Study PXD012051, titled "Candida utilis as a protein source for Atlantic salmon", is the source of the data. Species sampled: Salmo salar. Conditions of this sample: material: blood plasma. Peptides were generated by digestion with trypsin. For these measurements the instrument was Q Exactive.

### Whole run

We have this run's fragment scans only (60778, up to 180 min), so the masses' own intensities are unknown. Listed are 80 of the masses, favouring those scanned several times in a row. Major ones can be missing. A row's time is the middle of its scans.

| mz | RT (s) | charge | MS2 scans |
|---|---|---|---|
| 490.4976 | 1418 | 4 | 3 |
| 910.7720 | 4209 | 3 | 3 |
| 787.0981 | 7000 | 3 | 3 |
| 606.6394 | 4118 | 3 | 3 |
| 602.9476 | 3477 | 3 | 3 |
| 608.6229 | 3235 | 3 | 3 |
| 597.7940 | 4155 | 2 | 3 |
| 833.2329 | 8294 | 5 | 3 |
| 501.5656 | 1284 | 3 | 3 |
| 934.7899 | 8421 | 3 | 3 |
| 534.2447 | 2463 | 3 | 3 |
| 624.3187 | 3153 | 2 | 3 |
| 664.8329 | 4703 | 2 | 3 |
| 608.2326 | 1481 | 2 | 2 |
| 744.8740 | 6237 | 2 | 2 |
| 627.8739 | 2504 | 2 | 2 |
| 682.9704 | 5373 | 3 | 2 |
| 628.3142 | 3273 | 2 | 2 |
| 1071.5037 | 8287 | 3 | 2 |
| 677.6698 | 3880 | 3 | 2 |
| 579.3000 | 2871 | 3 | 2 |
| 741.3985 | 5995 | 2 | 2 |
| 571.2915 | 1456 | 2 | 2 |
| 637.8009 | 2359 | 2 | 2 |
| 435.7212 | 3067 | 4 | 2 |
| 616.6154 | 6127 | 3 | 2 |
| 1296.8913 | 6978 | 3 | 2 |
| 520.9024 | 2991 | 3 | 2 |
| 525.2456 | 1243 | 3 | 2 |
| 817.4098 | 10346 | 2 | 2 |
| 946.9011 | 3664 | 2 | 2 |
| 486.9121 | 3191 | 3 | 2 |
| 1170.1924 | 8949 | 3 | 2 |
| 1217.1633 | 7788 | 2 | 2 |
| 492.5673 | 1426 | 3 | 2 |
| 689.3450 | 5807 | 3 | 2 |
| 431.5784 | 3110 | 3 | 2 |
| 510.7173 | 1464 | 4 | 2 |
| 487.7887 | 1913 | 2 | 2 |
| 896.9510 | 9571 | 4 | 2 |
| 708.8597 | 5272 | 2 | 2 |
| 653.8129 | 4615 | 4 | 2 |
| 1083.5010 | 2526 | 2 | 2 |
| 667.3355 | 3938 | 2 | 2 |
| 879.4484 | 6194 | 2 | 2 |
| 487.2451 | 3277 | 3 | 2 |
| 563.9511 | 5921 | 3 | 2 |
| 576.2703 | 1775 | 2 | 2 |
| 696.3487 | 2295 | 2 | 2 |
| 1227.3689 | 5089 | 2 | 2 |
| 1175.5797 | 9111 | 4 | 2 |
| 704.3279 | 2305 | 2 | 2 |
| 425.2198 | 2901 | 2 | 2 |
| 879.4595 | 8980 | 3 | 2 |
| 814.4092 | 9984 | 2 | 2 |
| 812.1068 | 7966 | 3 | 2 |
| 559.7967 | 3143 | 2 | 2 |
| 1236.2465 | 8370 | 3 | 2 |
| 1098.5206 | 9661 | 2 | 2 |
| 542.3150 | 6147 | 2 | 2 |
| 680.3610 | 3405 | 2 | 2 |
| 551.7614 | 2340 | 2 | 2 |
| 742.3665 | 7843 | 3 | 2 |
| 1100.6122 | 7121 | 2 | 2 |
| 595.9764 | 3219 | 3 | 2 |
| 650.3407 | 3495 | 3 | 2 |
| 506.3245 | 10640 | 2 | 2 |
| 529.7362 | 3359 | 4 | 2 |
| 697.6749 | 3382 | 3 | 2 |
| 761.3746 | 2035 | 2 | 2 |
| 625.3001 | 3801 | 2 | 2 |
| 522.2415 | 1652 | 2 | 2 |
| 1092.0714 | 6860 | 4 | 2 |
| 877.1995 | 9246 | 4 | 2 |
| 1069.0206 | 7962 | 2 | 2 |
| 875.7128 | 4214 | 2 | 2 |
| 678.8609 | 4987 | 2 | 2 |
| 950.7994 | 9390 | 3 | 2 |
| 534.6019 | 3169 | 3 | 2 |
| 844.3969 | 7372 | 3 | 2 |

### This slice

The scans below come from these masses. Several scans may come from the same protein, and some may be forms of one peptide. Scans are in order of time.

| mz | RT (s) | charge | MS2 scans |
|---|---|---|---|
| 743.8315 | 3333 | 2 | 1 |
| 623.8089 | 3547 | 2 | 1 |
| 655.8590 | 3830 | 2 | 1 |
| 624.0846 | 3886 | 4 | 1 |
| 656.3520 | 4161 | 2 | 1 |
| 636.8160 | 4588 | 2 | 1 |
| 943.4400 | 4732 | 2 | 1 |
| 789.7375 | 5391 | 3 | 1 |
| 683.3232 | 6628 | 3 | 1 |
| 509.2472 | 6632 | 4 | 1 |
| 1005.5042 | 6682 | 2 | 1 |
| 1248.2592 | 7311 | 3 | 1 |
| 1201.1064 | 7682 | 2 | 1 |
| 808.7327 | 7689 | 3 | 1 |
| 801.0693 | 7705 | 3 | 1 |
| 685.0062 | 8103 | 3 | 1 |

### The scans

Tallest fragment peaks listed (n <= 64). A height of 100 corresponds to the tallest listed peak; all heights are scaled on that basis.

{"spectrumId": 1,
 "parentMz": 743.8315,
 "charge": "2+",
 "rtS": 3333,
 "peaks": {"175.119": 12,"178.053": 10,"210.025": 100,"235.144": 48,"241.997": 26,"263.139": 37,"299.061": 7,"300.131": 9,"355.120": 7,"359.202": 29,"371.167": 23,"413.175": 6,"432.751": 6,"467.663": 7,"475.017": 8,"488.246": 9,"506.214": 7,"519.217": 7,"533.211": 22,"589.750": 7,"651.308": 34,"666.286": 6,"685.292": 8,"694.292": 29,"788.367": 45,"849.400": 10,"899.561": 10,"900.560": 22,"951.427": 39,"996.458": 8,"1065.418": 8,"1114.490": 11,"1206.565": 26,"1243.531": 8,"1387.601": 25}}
Likeliest peptide: VGSEYYHYESPR
Match probability: 99%
Fragment ions:
mz,ion
788.367,y6
951.427,y7
651.308,y5
694.292,y11(2+)
359.202,y3
1387.601,y11
175.119,y1
1114.490,y8
488.246,y4
685.292,y11-H2O(2+)
1243.531,y9

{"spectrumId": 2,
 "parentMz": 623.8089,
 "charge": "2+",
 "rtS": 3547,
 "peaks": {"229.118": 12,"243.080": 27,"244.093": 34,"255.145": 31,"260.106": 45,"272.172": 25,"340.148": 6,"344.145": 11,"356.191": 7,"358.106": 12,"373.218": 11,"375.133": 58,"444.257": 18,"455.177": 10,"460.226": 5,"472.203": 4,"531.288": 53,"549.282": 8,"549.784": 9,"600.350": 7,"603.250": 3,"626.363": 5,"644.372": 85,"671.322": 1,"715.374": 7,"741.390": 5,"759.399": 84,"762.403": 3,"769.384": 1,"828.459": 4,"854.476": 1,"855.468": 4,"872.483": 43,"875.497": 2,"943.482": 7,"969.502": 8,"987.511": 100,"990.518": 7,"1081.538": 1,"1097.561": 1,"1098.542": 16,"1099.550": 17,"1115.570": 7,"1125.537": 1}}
Likeliest peptide: MQDIDLSATPR
Match probability: 99%
Fragment ions:
mz,ion
987.511,y9
644.372,y6
759.399,y7
375.133,b3
531.288,y5
260.106,b2
872.483,y8
244.093,QD internal
255.145,y2-NH3
243.080,b2-NH3
272.172,y2
444.257,y4
1099.550,y10-NH3 M+1
1098.542,y10-NH3
358.106,b3-NH3
229.118,DI internal
344.145,DID internal
373.218,y3
549.784,y10-H2O(2+) M+1
969.502,y9-H2O
549.282,y10-H2O(2+)
1115.570,y10
356.191,y3-NH3
741.390,y7-H2O
626.363,y6-H2O
472.203,QDID internal
603.250,b5
1097.561,y10-H2O
854.476,y8-H2O

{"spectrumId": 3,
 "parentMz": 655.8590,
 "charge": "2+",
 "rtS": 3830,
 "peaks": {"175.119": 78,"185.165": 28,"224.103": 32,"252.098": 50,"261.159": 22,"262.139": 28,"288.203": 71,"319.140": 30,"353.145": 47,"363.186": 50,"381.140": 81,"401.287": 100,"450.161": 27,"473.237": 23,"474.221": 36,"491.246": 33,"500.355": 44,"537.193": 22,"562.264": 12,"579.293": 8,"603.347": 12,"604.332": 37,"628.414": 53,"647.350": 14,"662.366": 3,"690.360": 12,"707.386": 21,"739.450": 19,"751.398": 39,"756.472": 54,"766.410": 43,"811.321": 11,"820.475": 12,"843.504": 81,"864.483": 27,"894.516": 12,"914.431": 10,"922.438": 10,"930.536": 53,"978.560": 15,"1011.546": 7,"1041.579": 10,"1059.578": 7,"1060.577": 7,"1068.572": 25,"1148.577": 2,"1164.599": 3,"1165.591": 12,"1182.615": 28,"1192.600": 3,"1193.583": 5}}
Likeliest peptide: KNGFLFIQTDK
Match probability: 99%
Fragment ions:
mz,ion
363.186,y3
751.398,y6
604.332,y5
474.221,y4-NH3
491.246,y4
319.140,NGF internal
262.139,y2
1182.615,y10
864.483,y7
1068.572,y9
473.237,y4-H2O
707.386,b6
647.350,prec-NH3(2+)
690.360,b6-NH3
820.475,b7
1165.591,y10-NH3
1011.546,y8
1164.599,b10

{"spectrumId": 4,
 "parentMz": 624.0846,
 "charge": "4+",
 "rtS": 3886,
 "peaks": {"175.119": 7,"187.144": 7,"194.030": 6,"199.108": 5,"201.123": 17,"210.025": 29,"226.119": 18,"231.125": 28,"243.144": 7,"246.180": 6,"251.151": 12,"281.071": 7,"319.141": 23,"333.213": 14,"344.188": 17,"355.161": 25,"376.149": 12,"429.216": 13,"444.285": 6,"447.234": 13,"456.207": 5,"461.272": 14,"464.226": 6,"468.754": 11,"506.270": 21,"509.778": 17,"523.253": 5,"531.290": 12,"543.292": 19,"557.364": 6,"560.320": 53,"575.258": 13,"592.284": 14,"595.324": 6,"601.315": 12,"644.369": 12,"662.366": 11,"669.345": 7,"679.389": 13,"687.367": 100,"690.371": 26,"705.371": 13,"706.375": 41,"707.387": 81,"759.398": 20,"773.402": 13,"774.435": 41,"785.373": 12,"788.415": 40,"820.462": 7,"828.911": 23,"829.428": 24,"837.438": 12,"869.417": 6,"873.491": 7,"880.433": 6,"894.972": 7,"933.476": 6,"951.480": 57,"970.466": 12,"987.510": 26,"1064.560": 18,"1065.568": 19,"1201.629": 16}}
Likeliest peptide: KNGFLFIQTDKHIYTPEQSVK
Match probability: 99%
Fragment ions:
mz,ion
687.367,y6
707.387,b6
951.480,y8
560.320,b5
706.375,b12-H2O(2+)
788.415,y7
355.161,PEQ internal
828.911,y14-NH3(2+)
319.141,NGF internal
543.292,b5-NH3
1065.568,y9 M+1
1064.560,y9
226.119,b2-NH3
344.188,y6(2+)
1201.629,y10
333.213,y3
461.272,y4
773.402,y13(2+)
679.389,a6
447.234,b4
601.315,y10(2+)
251.151,HI internal
837.438,y14(2+)
243.144,b2
820.462,b7
894.972,b15-H2O(2+)
933.476,y8-H2O
246.180,y2
456.207,TPEQ internal
199.108,TP internal

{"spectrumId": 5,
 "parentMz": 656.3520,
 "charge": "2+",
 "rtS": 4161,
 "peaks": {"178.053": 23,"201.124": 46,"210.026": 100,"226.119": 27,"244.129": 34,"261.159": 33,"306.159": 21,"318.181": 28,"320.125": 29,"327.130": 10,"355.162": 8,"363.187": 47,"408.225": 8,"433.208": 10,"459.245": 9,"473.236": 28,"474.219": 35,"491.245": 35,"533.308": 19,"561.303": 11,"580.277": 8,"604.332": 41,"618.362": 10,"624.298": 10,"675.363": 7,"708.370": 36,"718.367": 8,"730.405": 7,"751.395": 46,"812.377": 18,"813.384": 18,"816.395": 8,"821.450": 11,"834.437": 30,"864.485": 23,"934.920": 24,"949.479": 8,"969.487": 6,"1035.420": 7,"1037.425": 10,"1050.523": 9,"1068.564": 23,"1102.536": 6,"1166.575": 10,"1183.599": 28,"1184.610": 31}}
Compared with scan 3, this peptide measures about 0.99 Da heavier. The peaks in common include scan 3's y3, y4, y5, y6, y7 and y9. Moved by the same mass: scan 3's b6 to 708.370, b7 to 821.450, y10 to 1183.599.
Likeliest peptide: KN[Deamidated]GFLFIQTDK
Match probability: 99%
Fragment ions:
mz,ion
363.187,y3
751.395,y6
604.332,y5
708.370,b6
474.219,y4-NH3
491.245,y4
244.129,b2
261.159,FL internal
1184.610,y10 M+1
320.125,N[Deamidated]GF internal
318.181,GFL internal
1183.599,y10
473.236,y4-H2O
226.119,b2-H2O
864.485,y7
1068.564,y9
533.308,a5
561.303,b5
821.450,b7
433.208,N[Deamidated]GFL internal
1166.575,y10-NH3
408.225,FLF internal

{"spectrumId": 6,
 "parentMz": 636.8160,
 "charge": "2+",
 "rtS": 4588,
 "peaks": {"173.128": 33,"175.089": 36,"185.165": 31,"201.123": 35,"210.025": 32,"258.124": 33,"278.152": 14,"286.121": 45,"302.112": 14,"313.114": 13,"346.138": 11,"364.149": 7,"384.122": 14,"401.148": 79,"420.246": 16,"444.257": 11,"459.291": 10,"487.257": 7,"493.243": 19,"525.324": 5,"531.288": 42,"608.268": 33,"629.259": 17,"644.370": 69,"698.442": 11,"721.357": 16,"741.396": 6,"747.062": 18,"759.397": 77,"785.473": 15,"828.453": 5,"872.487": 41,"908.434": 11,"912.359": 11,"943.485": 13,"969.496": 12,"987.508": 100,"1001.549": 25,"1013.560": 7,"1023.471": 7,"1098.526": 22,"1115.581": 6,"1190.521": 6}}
Compared with scan 2, this peptide measures about 26.01 Da heavier. Shared peaks include scan 2's y4, y5, y6, y7, y8 and y9. Moved by the same mass: that scan's b2 to 286.121, b3 to 401.148, b5 to 629.259.
Likeliest peptide: [Delta:H(2)C(2)]-MQDIDLSATPR
Match probability: 85%
Fragment ions:
mz,ion
987.508,y9
401.148,b3
759.397,y7
644.370,y6
286.121,b2
531.288,y5
872.487,y8
201.123,LS internal
173.128,LS-CO internal
258.124,a2
629.259,b5
384.122,b3-NH3
969.496,y9-H2O
444.257,y4
741.396,y7-H2O

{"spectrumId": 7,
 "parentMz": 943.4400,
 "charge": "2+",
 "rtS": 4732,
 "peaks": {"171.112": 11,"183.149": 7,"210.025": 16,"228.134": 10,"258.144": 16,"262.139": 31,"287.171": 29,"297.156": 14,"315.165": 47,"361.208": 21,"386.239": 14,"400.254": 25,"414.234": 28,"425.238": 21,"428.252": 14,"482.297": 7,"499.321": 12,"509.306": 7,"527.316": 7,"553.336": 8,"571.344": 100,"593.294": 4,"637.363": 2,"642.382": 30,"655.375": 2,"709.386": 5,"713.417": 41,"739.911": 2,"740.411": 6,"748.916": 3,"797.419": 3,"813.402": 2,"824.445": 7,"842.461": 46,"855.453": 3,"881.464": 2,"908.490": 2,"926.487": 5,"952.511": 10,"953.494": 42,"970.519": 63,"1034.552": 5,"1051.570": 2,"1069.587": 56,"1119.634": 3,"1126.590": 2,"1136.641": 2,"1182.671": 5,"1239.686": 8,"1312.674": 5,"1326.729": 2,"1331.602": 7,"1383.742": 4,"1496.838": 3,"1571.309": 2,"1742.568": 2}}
Likeliest peptide: no confident match

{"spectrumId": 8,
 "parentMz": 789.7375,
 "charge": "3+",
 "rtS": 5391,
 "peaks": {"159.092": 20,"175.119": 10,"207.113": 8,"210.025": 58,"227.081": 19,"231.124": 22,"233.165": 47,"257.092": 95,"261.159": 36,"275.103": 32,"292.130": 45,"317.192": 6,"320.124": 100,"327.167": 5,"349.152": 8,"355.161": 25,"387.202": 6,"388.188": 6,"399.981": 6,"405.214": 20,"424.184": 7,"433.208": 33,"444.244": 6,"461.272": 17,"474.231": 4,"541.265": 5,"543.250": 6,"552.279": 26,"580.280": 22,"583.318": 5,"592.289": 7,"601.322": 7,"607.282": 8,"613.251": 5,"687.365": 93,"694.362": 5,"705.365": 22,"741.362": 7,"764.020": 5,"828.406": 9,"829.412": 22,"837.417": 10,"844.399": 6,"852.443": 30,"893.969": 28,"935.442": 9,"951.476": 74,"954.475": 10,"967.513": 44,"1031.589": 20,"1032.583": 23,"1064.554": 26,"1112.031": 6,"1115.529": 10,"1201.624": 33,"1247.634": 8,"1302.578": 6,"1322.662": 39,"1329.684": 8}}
Likeliest peptide: N[Deamidated]GFLFIQTDKHIYTPEQSVK via the M+1 peak
Match probability: 90%
Fragment ions:
mz,ion
320.124,b3
687.365,y6
951.476,y8
233.165,FL-CO internal
292.130,a3
967.513,y16(2+)
261.159,FL internal
433.208,b4
1201.624,y10
893.969,y15(2+)
1064.554,y9
552.279,a5
355.161,PEQ internal
580.280,b5
405.214,a4
461.272,y4
837.417,y14(2+)
601.322,y10(2+)
444.244,y4-NH3
541.265,PEQSV internal

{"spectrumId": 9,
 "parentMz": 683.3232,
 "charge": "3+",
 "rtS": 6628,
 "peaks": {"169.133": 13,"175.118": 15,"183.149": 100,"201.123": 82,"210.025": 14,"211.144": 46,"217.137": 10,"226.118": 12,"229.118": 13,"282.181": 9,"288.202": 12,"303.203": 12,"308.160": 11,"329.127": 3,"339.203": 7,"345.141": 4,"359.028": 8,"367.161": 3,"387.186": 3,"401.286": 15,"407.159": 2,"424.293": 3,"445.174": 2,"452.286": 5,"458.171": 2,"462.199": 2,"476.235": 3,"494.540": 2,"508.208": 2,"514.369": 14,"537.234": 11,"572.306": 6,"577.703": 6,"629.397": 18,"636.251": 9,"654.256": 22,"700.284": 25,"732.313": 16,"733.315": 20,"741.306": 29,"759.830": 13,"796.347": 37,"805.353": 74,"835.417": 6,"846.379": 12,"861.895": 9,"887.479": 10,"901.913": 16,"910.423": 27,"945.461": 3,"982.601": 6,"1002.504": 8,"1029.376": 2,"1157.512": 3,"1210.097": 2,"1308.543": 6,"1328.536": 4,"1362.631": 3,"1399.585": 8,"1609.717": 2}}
Likeliest peptide: EVPLPIAGIEAGMC[Carbamidomethyl]GPDGVK, carrying a potassium ion in place of a proton (+37.956 Da) at an undetermined site
Match probability: 40%
Fragment ions:
mz,ion
201.123,a2
805.353,y16(2+)
796.347,y16-H2O(2+)
910.423,y18(2+)
700.284,y14(2+)
901.913,y18-NH3(2+)
229.118,b2
303.203,y3
308.160,b3-H2O
282.181,PIA internal
861.895,y17(2+)
636.251,y12(2+)
1399.585,y14
339.203,PIAG internal
572.306,y6
452.286,PIAGI internal
1328.536,y13
1609.717,y16

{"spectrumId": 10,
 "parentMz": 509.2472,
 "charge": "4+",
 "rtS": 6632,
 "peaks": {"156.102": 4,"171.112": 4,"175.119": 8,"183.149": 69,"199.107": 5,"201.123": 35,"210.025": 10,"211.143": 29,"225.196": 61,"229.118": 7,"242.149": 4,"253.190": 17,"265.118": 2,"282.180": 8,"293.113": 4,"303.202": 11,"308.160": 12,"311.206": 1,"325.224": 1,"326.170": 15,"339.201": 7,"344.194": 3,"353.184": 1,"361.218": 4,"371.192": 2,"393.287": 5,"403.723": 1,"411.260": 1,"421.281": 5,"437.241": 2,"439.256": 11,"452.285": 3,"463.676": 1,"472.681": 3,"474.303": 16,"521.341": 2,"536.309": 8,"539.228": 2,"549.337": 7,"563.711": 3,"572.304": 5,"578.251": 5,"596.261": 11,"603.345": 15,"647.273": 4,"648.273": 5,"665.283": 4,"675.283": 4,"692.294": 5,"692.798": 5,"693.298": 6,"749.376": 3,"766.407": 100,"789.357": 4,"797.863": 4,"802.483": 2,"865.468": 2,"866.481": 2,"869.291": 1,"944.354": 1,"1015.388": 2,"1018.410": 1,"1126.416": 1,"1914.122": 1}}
Likeliest peptide: EVPLPIAGIEAGMC[Carbamidomethyl]GPDGVK with an aluminium ion in place of three protons (+23.958 Da) (unlocalised)
Match probability: 40%
Fragment ions:
mz,ion
201.123,a2
326.170,b3
308.160,b3-H2O
596.261,y6
439.256,b4
303.202,y3
536.309,b5
282.180,PIA internal
549.337,PLPIAG internal
339.201,PIAG internal
229.118,b2
693.298,y14(2+)
421.281,PLPI internal
578.251,y6-H2O
242.149,IAG internal
789.357,y16-H2O(2+)
563.711,y11-H2O(2+)
472.681,y9(2+)
452.285,PIAGI internal
1015.388,y10
371.192,AGIE internal
463.676,y9-H2O(2+)
1126.416,y11-H2O
944.354,y9
411.260,a4

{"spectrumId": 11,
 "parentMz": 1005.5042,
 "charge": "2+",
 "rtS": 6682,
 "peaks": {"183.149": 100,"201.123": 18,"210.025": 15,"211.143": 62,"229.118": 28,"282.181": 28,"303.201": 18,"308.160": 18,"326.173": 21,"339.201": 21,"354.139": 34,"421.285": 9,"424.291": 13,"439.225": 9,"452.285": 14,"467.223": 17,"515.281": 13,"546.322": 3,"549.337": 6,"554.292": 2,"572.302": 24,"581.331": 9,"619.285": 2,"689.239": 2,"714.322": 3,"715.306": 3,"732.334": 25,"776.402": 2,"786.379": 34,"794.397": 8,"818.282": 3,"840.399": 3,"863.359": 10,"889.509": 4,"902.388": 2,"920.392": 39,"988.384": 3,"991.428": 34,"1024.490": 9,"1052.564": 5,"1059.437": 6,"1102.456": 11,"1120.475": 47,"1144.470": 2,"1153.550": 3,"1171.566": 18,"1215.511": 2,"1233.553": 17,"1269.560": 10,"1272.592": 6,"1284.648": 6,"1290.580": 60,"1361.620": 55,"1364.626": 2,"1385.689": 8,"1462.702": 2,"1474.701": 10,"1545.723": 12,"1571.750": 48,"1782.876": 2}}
Likeliest peptide: EVPLPIAGIEAGMC[Carbamidomethyl]GPDGVK
Match probability: 99%
Fragment ions:
mz,ion
183.149,PL-CO internal
211.143,PL internal
1290.580,y13
1361.620,y14
1571.750,y16
1120.475,y11
920.392,y9
991.428,y10
786.379,y16(2+)
282.181,PIA internal
229.118,b2
732.334,y7
572.302,y6
326.173,b3
339.201,PIAG internal
303.201,y3
308.160,b3-H2O
201.123,a2
1233.553,y12
452.285,PIAGI internal
515.281,y5
1102.456,y11-H2O
1474.701,y15
581.331,PIAGIE internal
549.337,PLPIAG internal
715.306,y7-NH3
714.322,y7-H2O
554.292,y6-H2O
902.388,y9-H2O

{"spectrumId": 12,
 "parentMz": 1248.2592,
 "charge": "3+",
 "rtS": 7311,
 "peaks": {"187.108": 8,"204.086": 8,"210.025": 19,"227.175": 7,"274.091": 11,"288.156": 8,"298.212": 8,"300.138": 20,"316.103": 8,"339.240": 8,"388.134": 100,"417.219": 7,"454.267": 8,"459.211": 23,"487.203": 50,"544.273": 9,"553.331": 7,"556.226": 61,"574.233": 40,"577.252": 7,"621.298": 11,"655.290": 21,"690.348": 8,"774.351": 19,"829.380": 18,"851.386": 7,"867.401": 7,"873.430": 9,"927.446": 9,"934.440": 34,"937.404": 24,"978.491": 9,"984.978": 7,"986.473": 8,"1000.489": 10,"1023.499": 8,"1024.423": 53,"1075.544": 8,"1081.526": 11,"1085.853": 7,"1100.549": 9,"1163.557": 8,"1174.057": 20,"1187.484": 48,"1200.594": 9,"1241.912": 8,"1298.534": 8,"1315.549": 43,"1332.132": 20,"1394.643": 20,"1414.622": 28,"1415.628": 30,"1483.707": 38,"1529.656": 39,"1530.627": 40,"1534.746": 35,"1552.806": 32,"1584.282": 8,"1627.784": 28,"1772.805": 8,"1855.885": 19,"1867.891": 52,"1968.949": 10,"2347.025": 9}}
Likeliest peptide: ITLTDVN[Deamidated]DNPPKFPQSVYSM[Oxidation]SVSEDKVSGEEVGR via the M+1 peak
Match probability: 20%
Other candidates: ITLTDVNDNPPKFPQSVYSM[Oxidation]SVSEDKVSGEEVGR via the M+2 peak (confidence 15%); ITLTDVNDNPPKFPQ[Deamidated]SVYSM[Oxidation]SVSEDKVSGEEVGR via the M+1 peak (confidence 15%)
A deamidated peptide is hard to tell from a heavier isotope of the unmodified one.
Fragment ions (best match):
mz,ion
1483.707,y27-H2O(2+)
873.430,b8
1241.912,prec-H2O(3+)
1163.557,b11-H2O
1075.544,y10

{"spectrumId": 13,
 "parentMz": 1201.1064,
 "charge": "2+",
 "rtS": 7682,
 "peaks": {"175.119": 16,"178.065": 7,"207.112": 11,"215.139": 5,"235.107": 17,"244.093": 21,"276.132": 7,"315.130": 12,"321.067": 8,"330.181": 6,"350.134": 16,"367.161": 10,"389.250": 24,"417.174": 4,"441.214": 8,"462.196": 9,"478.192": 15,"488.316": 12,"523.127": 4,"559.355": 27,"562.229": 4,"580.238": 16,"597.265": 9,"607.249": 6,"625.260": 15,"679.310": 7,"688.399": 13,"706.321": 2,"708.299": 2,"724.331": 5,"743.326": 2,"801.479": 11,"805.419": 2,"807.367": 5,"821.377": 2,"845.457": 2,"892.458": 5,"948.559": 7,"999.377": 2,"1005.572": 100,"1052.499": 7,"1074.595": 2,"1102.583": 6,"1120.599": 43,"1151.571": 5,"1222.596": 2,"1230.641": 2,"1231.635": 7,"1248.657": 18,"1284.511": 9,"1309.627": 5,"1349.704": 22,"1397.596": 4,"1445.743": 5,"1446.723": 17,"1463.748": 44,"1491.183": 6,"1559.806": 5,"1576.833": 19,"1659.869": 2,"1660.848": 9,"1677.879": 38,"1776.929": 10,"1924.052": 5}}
Likeliest peptide: YADQFVTLNTQN[Deamidated]GFLEAVTLR
Match probability: 99%
Fragment ions:
mz,ion
1005.572,y9
1463.748,y13
1120.599,y10
1677.879,y15
559.355,y5
389.250,y3
1349.704,y12
244.093,DQ internal
1576.833,y14
1248.657,y11
1446.723,y13-NH3
235.107,b2
175.119,y1
350.134,b3
478.192,b4
625.260,b5
688.399,y6
488.316,y4
315.130,ADQ internal
801.479,y7
207.112,a2
597.265,a5
462.196,ADQF internal
1660.848,y15-NH3
276.132,QF internal
1231.635,y11-NH3
948.559,y8
1052.499,b9
1102.583,y10-H2O
607.249,b5-H2O
807.367,b7-H2O
215.139,TL internal
1559.806,y14-NH3
724.331,b6
1445.743,y13-H2O
1230.641,y11-H2O
706.321,b6-H2O
1659.869,y15-H2O

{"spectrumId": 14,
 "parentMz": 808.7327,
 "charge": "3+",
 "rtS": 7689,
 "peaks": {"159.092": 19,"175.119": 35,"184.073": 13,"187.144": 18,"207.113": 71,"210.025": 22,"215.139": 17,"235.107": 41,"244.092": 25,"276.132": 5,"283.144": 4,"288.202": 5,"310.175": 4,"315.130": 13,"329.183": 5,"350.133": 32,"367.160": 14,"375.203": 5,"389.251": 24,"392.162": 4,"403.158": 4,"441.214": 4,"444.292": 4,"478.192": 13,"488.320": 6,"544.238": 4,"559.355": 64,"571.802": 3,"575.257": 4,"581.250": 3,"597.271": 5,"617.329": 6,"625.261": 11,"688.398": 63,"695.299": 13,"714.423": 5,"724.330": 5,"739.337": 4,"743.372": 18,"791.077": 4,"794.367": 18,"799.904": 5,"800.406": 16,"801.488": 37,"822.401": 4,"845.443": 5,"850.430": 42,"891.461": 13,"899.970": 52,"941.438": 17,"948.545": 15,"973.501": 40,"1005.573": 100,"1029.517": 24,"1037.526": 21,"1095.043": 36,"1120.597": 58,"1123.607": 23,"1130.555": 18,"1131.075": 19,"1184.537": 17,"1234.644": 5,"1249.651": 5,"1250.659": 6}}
Likeliest peptide: none found

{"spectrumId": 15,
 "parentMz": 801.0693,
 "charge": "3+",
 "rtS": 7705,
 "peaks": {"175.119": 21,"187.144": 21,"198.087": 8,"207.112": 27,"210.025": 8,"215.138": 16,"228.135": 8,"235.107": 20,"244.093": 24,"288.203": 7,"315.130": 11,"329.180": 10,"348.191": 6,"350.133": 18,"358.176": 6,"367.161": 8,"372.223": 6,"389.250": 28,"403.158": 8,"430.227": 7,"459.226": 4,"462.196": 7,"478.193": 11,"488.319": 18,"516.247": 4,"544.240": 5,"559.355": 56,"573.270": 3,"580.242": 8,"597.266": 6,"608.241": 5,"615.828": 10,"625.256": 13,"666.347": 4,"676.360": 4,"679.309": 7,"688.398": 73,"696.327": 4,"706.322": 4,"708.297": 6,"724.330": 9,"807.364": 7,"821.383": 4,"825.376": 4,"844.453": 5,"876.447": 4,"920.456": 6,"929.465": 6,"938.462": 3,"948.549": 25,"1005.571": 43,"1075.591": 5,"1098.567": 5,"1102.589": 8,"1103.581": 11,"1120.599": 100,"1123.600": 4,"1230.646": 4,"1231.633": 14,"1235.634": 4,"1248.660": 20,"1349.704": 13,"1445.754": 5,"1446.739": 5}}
The same neutral mass as scan 13, at another charge and at about the same time. Recurring here: scan 13's y4, y5, y6, y8, y9, y10, y11 and y12.
Likeliest peptide: YADQFVTLNTQN[Deamidated]GFLEAVTLR
Match probability: 99%
Fragment ions:
mz,ion
1120.599,y10
688.398,y6
559.355,y5
1005.571,y9
389.250,y3
207.112,a2
948.549,y8
244.093,DQ internal
187.144,TL-CO internal
175.119,y1
235.107,b2
1248.660,y11
488.319,y4
350.133,b3
215.138,TL internal
1231.633,y11-NH3
625.256,b5
1349.704,y12
315.130,ADQ internal
1103.581,y10-NH3
478.193,b4
615.828,y11-H2O(2+)
329.180,TLN internal
724.330,b6
228.135,LN internal
1102.589,y10-H2O
430.227,TLNT internal
462.196,ADQF internal
288.203,y2
807.364,b7-H2O
597.266,a5
372.223,y3-NH3
920.456,b8-H2O
348.191,FVT internal
608.241,b5-NH3
1230.646,y11-H2O
706.322,b6-H2O
825.376,b7
666.347,y12-H2O(2+)
938.462,b8

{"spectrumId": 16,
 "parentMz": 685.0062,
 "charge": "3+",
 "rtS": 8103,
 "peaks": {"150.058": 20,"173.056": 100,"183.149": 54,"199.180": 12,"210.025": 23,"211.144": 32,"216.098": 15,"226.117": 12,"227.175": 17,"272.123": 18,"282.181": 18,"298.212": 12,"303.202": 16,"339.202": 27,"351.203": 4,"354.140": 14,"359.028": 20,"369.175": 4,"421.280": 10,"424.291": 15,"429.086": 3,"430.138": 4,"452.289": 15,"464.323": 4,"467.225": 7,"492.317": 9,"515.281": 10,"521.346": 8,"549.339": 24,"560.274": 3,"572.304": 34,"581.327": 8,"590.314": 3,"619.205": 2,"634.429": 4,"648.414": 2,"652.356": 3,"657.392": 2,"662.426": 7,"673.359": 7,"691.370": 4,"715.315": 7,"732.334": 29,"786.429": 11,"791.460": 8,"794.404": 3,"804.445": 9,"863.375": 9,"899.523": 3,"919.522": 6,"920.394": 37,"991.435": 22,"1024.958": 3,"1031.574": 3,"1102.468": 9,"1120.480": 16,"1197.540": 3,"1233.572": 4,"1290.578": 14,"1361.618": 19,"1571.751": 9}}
Against scan 11, this peptide measures about 43.00 Da heavier. Recurring here: that scan's y6, y7, y9, y10, y11, y13, y14 and y16. Shifted by that mass: that scan's b2 to 272.123, b3 to 369.175.
Likeliest peptide: [Carbamyl]-EVPLPIAGIEAGMC[Carbamidomethyl]GPDGVK
Match probability: 90%
Fragment ions:
mz,ion
173.056,b1
183.149,PL-CO internal
920.394,y9
572.304,y6
211.144,PL internal
732.334,y7
339.202,PIAG internal
549.339,PLPIAG internal
991.435,y10
1361.618,y14
272.123,b2
282.181,PIA internal
303.202,y3
1120.480,y11
452.289,PIAGI internal
1290.578,y13
515.281,y5
421.280,PLPI internal
863.375,y8
492.317,PLPIA internal
1571.751,y16
1102.468,y11-H2O
581.327,PIAGIE internal
715.315,y7-NH3
430.138,C[Carbamidomethyl]GPD internal
369.175,b3

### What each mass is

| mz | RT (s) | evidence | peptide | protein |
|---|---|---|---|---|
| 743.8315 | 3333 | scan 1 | VGSEYYHYESPR | hpxb |
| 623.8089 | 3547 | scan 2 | MQDIDLSATPR | hpxb |
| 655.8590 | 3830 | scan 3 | KNGFLFIQTDK | Complement C5 isoform X1 (A0A1S3PRG9) |
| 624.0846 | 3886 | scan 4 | KNGFLFIQTDKHIYTPEQSVK | Complement C5 isoform X1 (A0A1S3PRG9) |
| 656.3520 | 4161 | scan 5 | KN[Deamidated]GFLFIQTDK | Complement C5 isoform X1 (A0A1S3PRG9) |
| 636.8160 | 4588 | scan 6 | [Delta:H(2)C(2)]-MQDIDLSATPR | hpxb |
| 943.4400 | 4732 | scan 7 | unknown | - |
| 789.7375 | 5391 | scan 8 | N[Deamidated]GFLFIQTDKHIYTPEQSVK via the M+1 peak | Complement C5 isoform X1 (A0A1S3PRG9) |
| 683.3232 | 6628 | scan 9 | EVPLPIAGIEAGMC[Carbamidomethyl]GPDGVK plus a potassium ion in place of a proton (+37.956 Da), site not determined (only a guess) | hpxb, if the peptide is right |
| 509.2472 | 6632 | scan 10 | EVPLPIAGIEAGMC[Carbamidomethyl]GPDGVK with an aluminium ion in place of three protons (+23.958 Da) (unlocalised) (only a guess) | hpxb, if the peptide is right |
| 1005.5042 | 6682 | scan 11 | EVPLPIAGIEAGMC[Carbamidomethyl]GPDGVK | hpxb |
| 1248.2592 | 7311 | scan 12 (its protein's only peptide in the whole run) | ITLTDVN[Deamidated]DNPPKFPQSVYSM[Oxidation]SVSEDKVSGEEVGR via the M+1 peak (only a guess) | Cadherin-11 (A0A1S3KTK4), if the peptide is right (rests on one peptide) |
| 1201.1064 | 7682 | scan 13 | YADQFVTLNTQN[Deamidated]GFLEAVTLR | Complement C5 isoform X1 (A0A1S3PRG9) |
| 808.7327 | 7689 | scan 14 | unknown | - |
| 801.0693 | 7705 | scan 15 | YADQFVTLNTQN[Deamidated]GFLEAVTLR | Complement C5 isoform X1 (A0A1S3PRG9) |
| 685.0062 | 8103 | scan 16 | [Carbamyl]-EVPLPIAGIEAGMC[Carbamidomethyl]GPDGVK | hpxb |

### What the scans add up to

- Scans 1, 2, 6, 11 and 16: 3 peptides of Hemopexin (hpxb, A0A1S3MVQ2). These scans cover residues 369-379, 384-403 and 406-417 of its 440 residues. Scans 9 and 10 may belong here too.
- Scans 3, 4, 5, 8, 13 and 15: 4 peptides of Complement C5 isoform X1 (c5, A0A1S3PRG9). These scans cover residues 67-87 and 121-141 of its 1692 residues.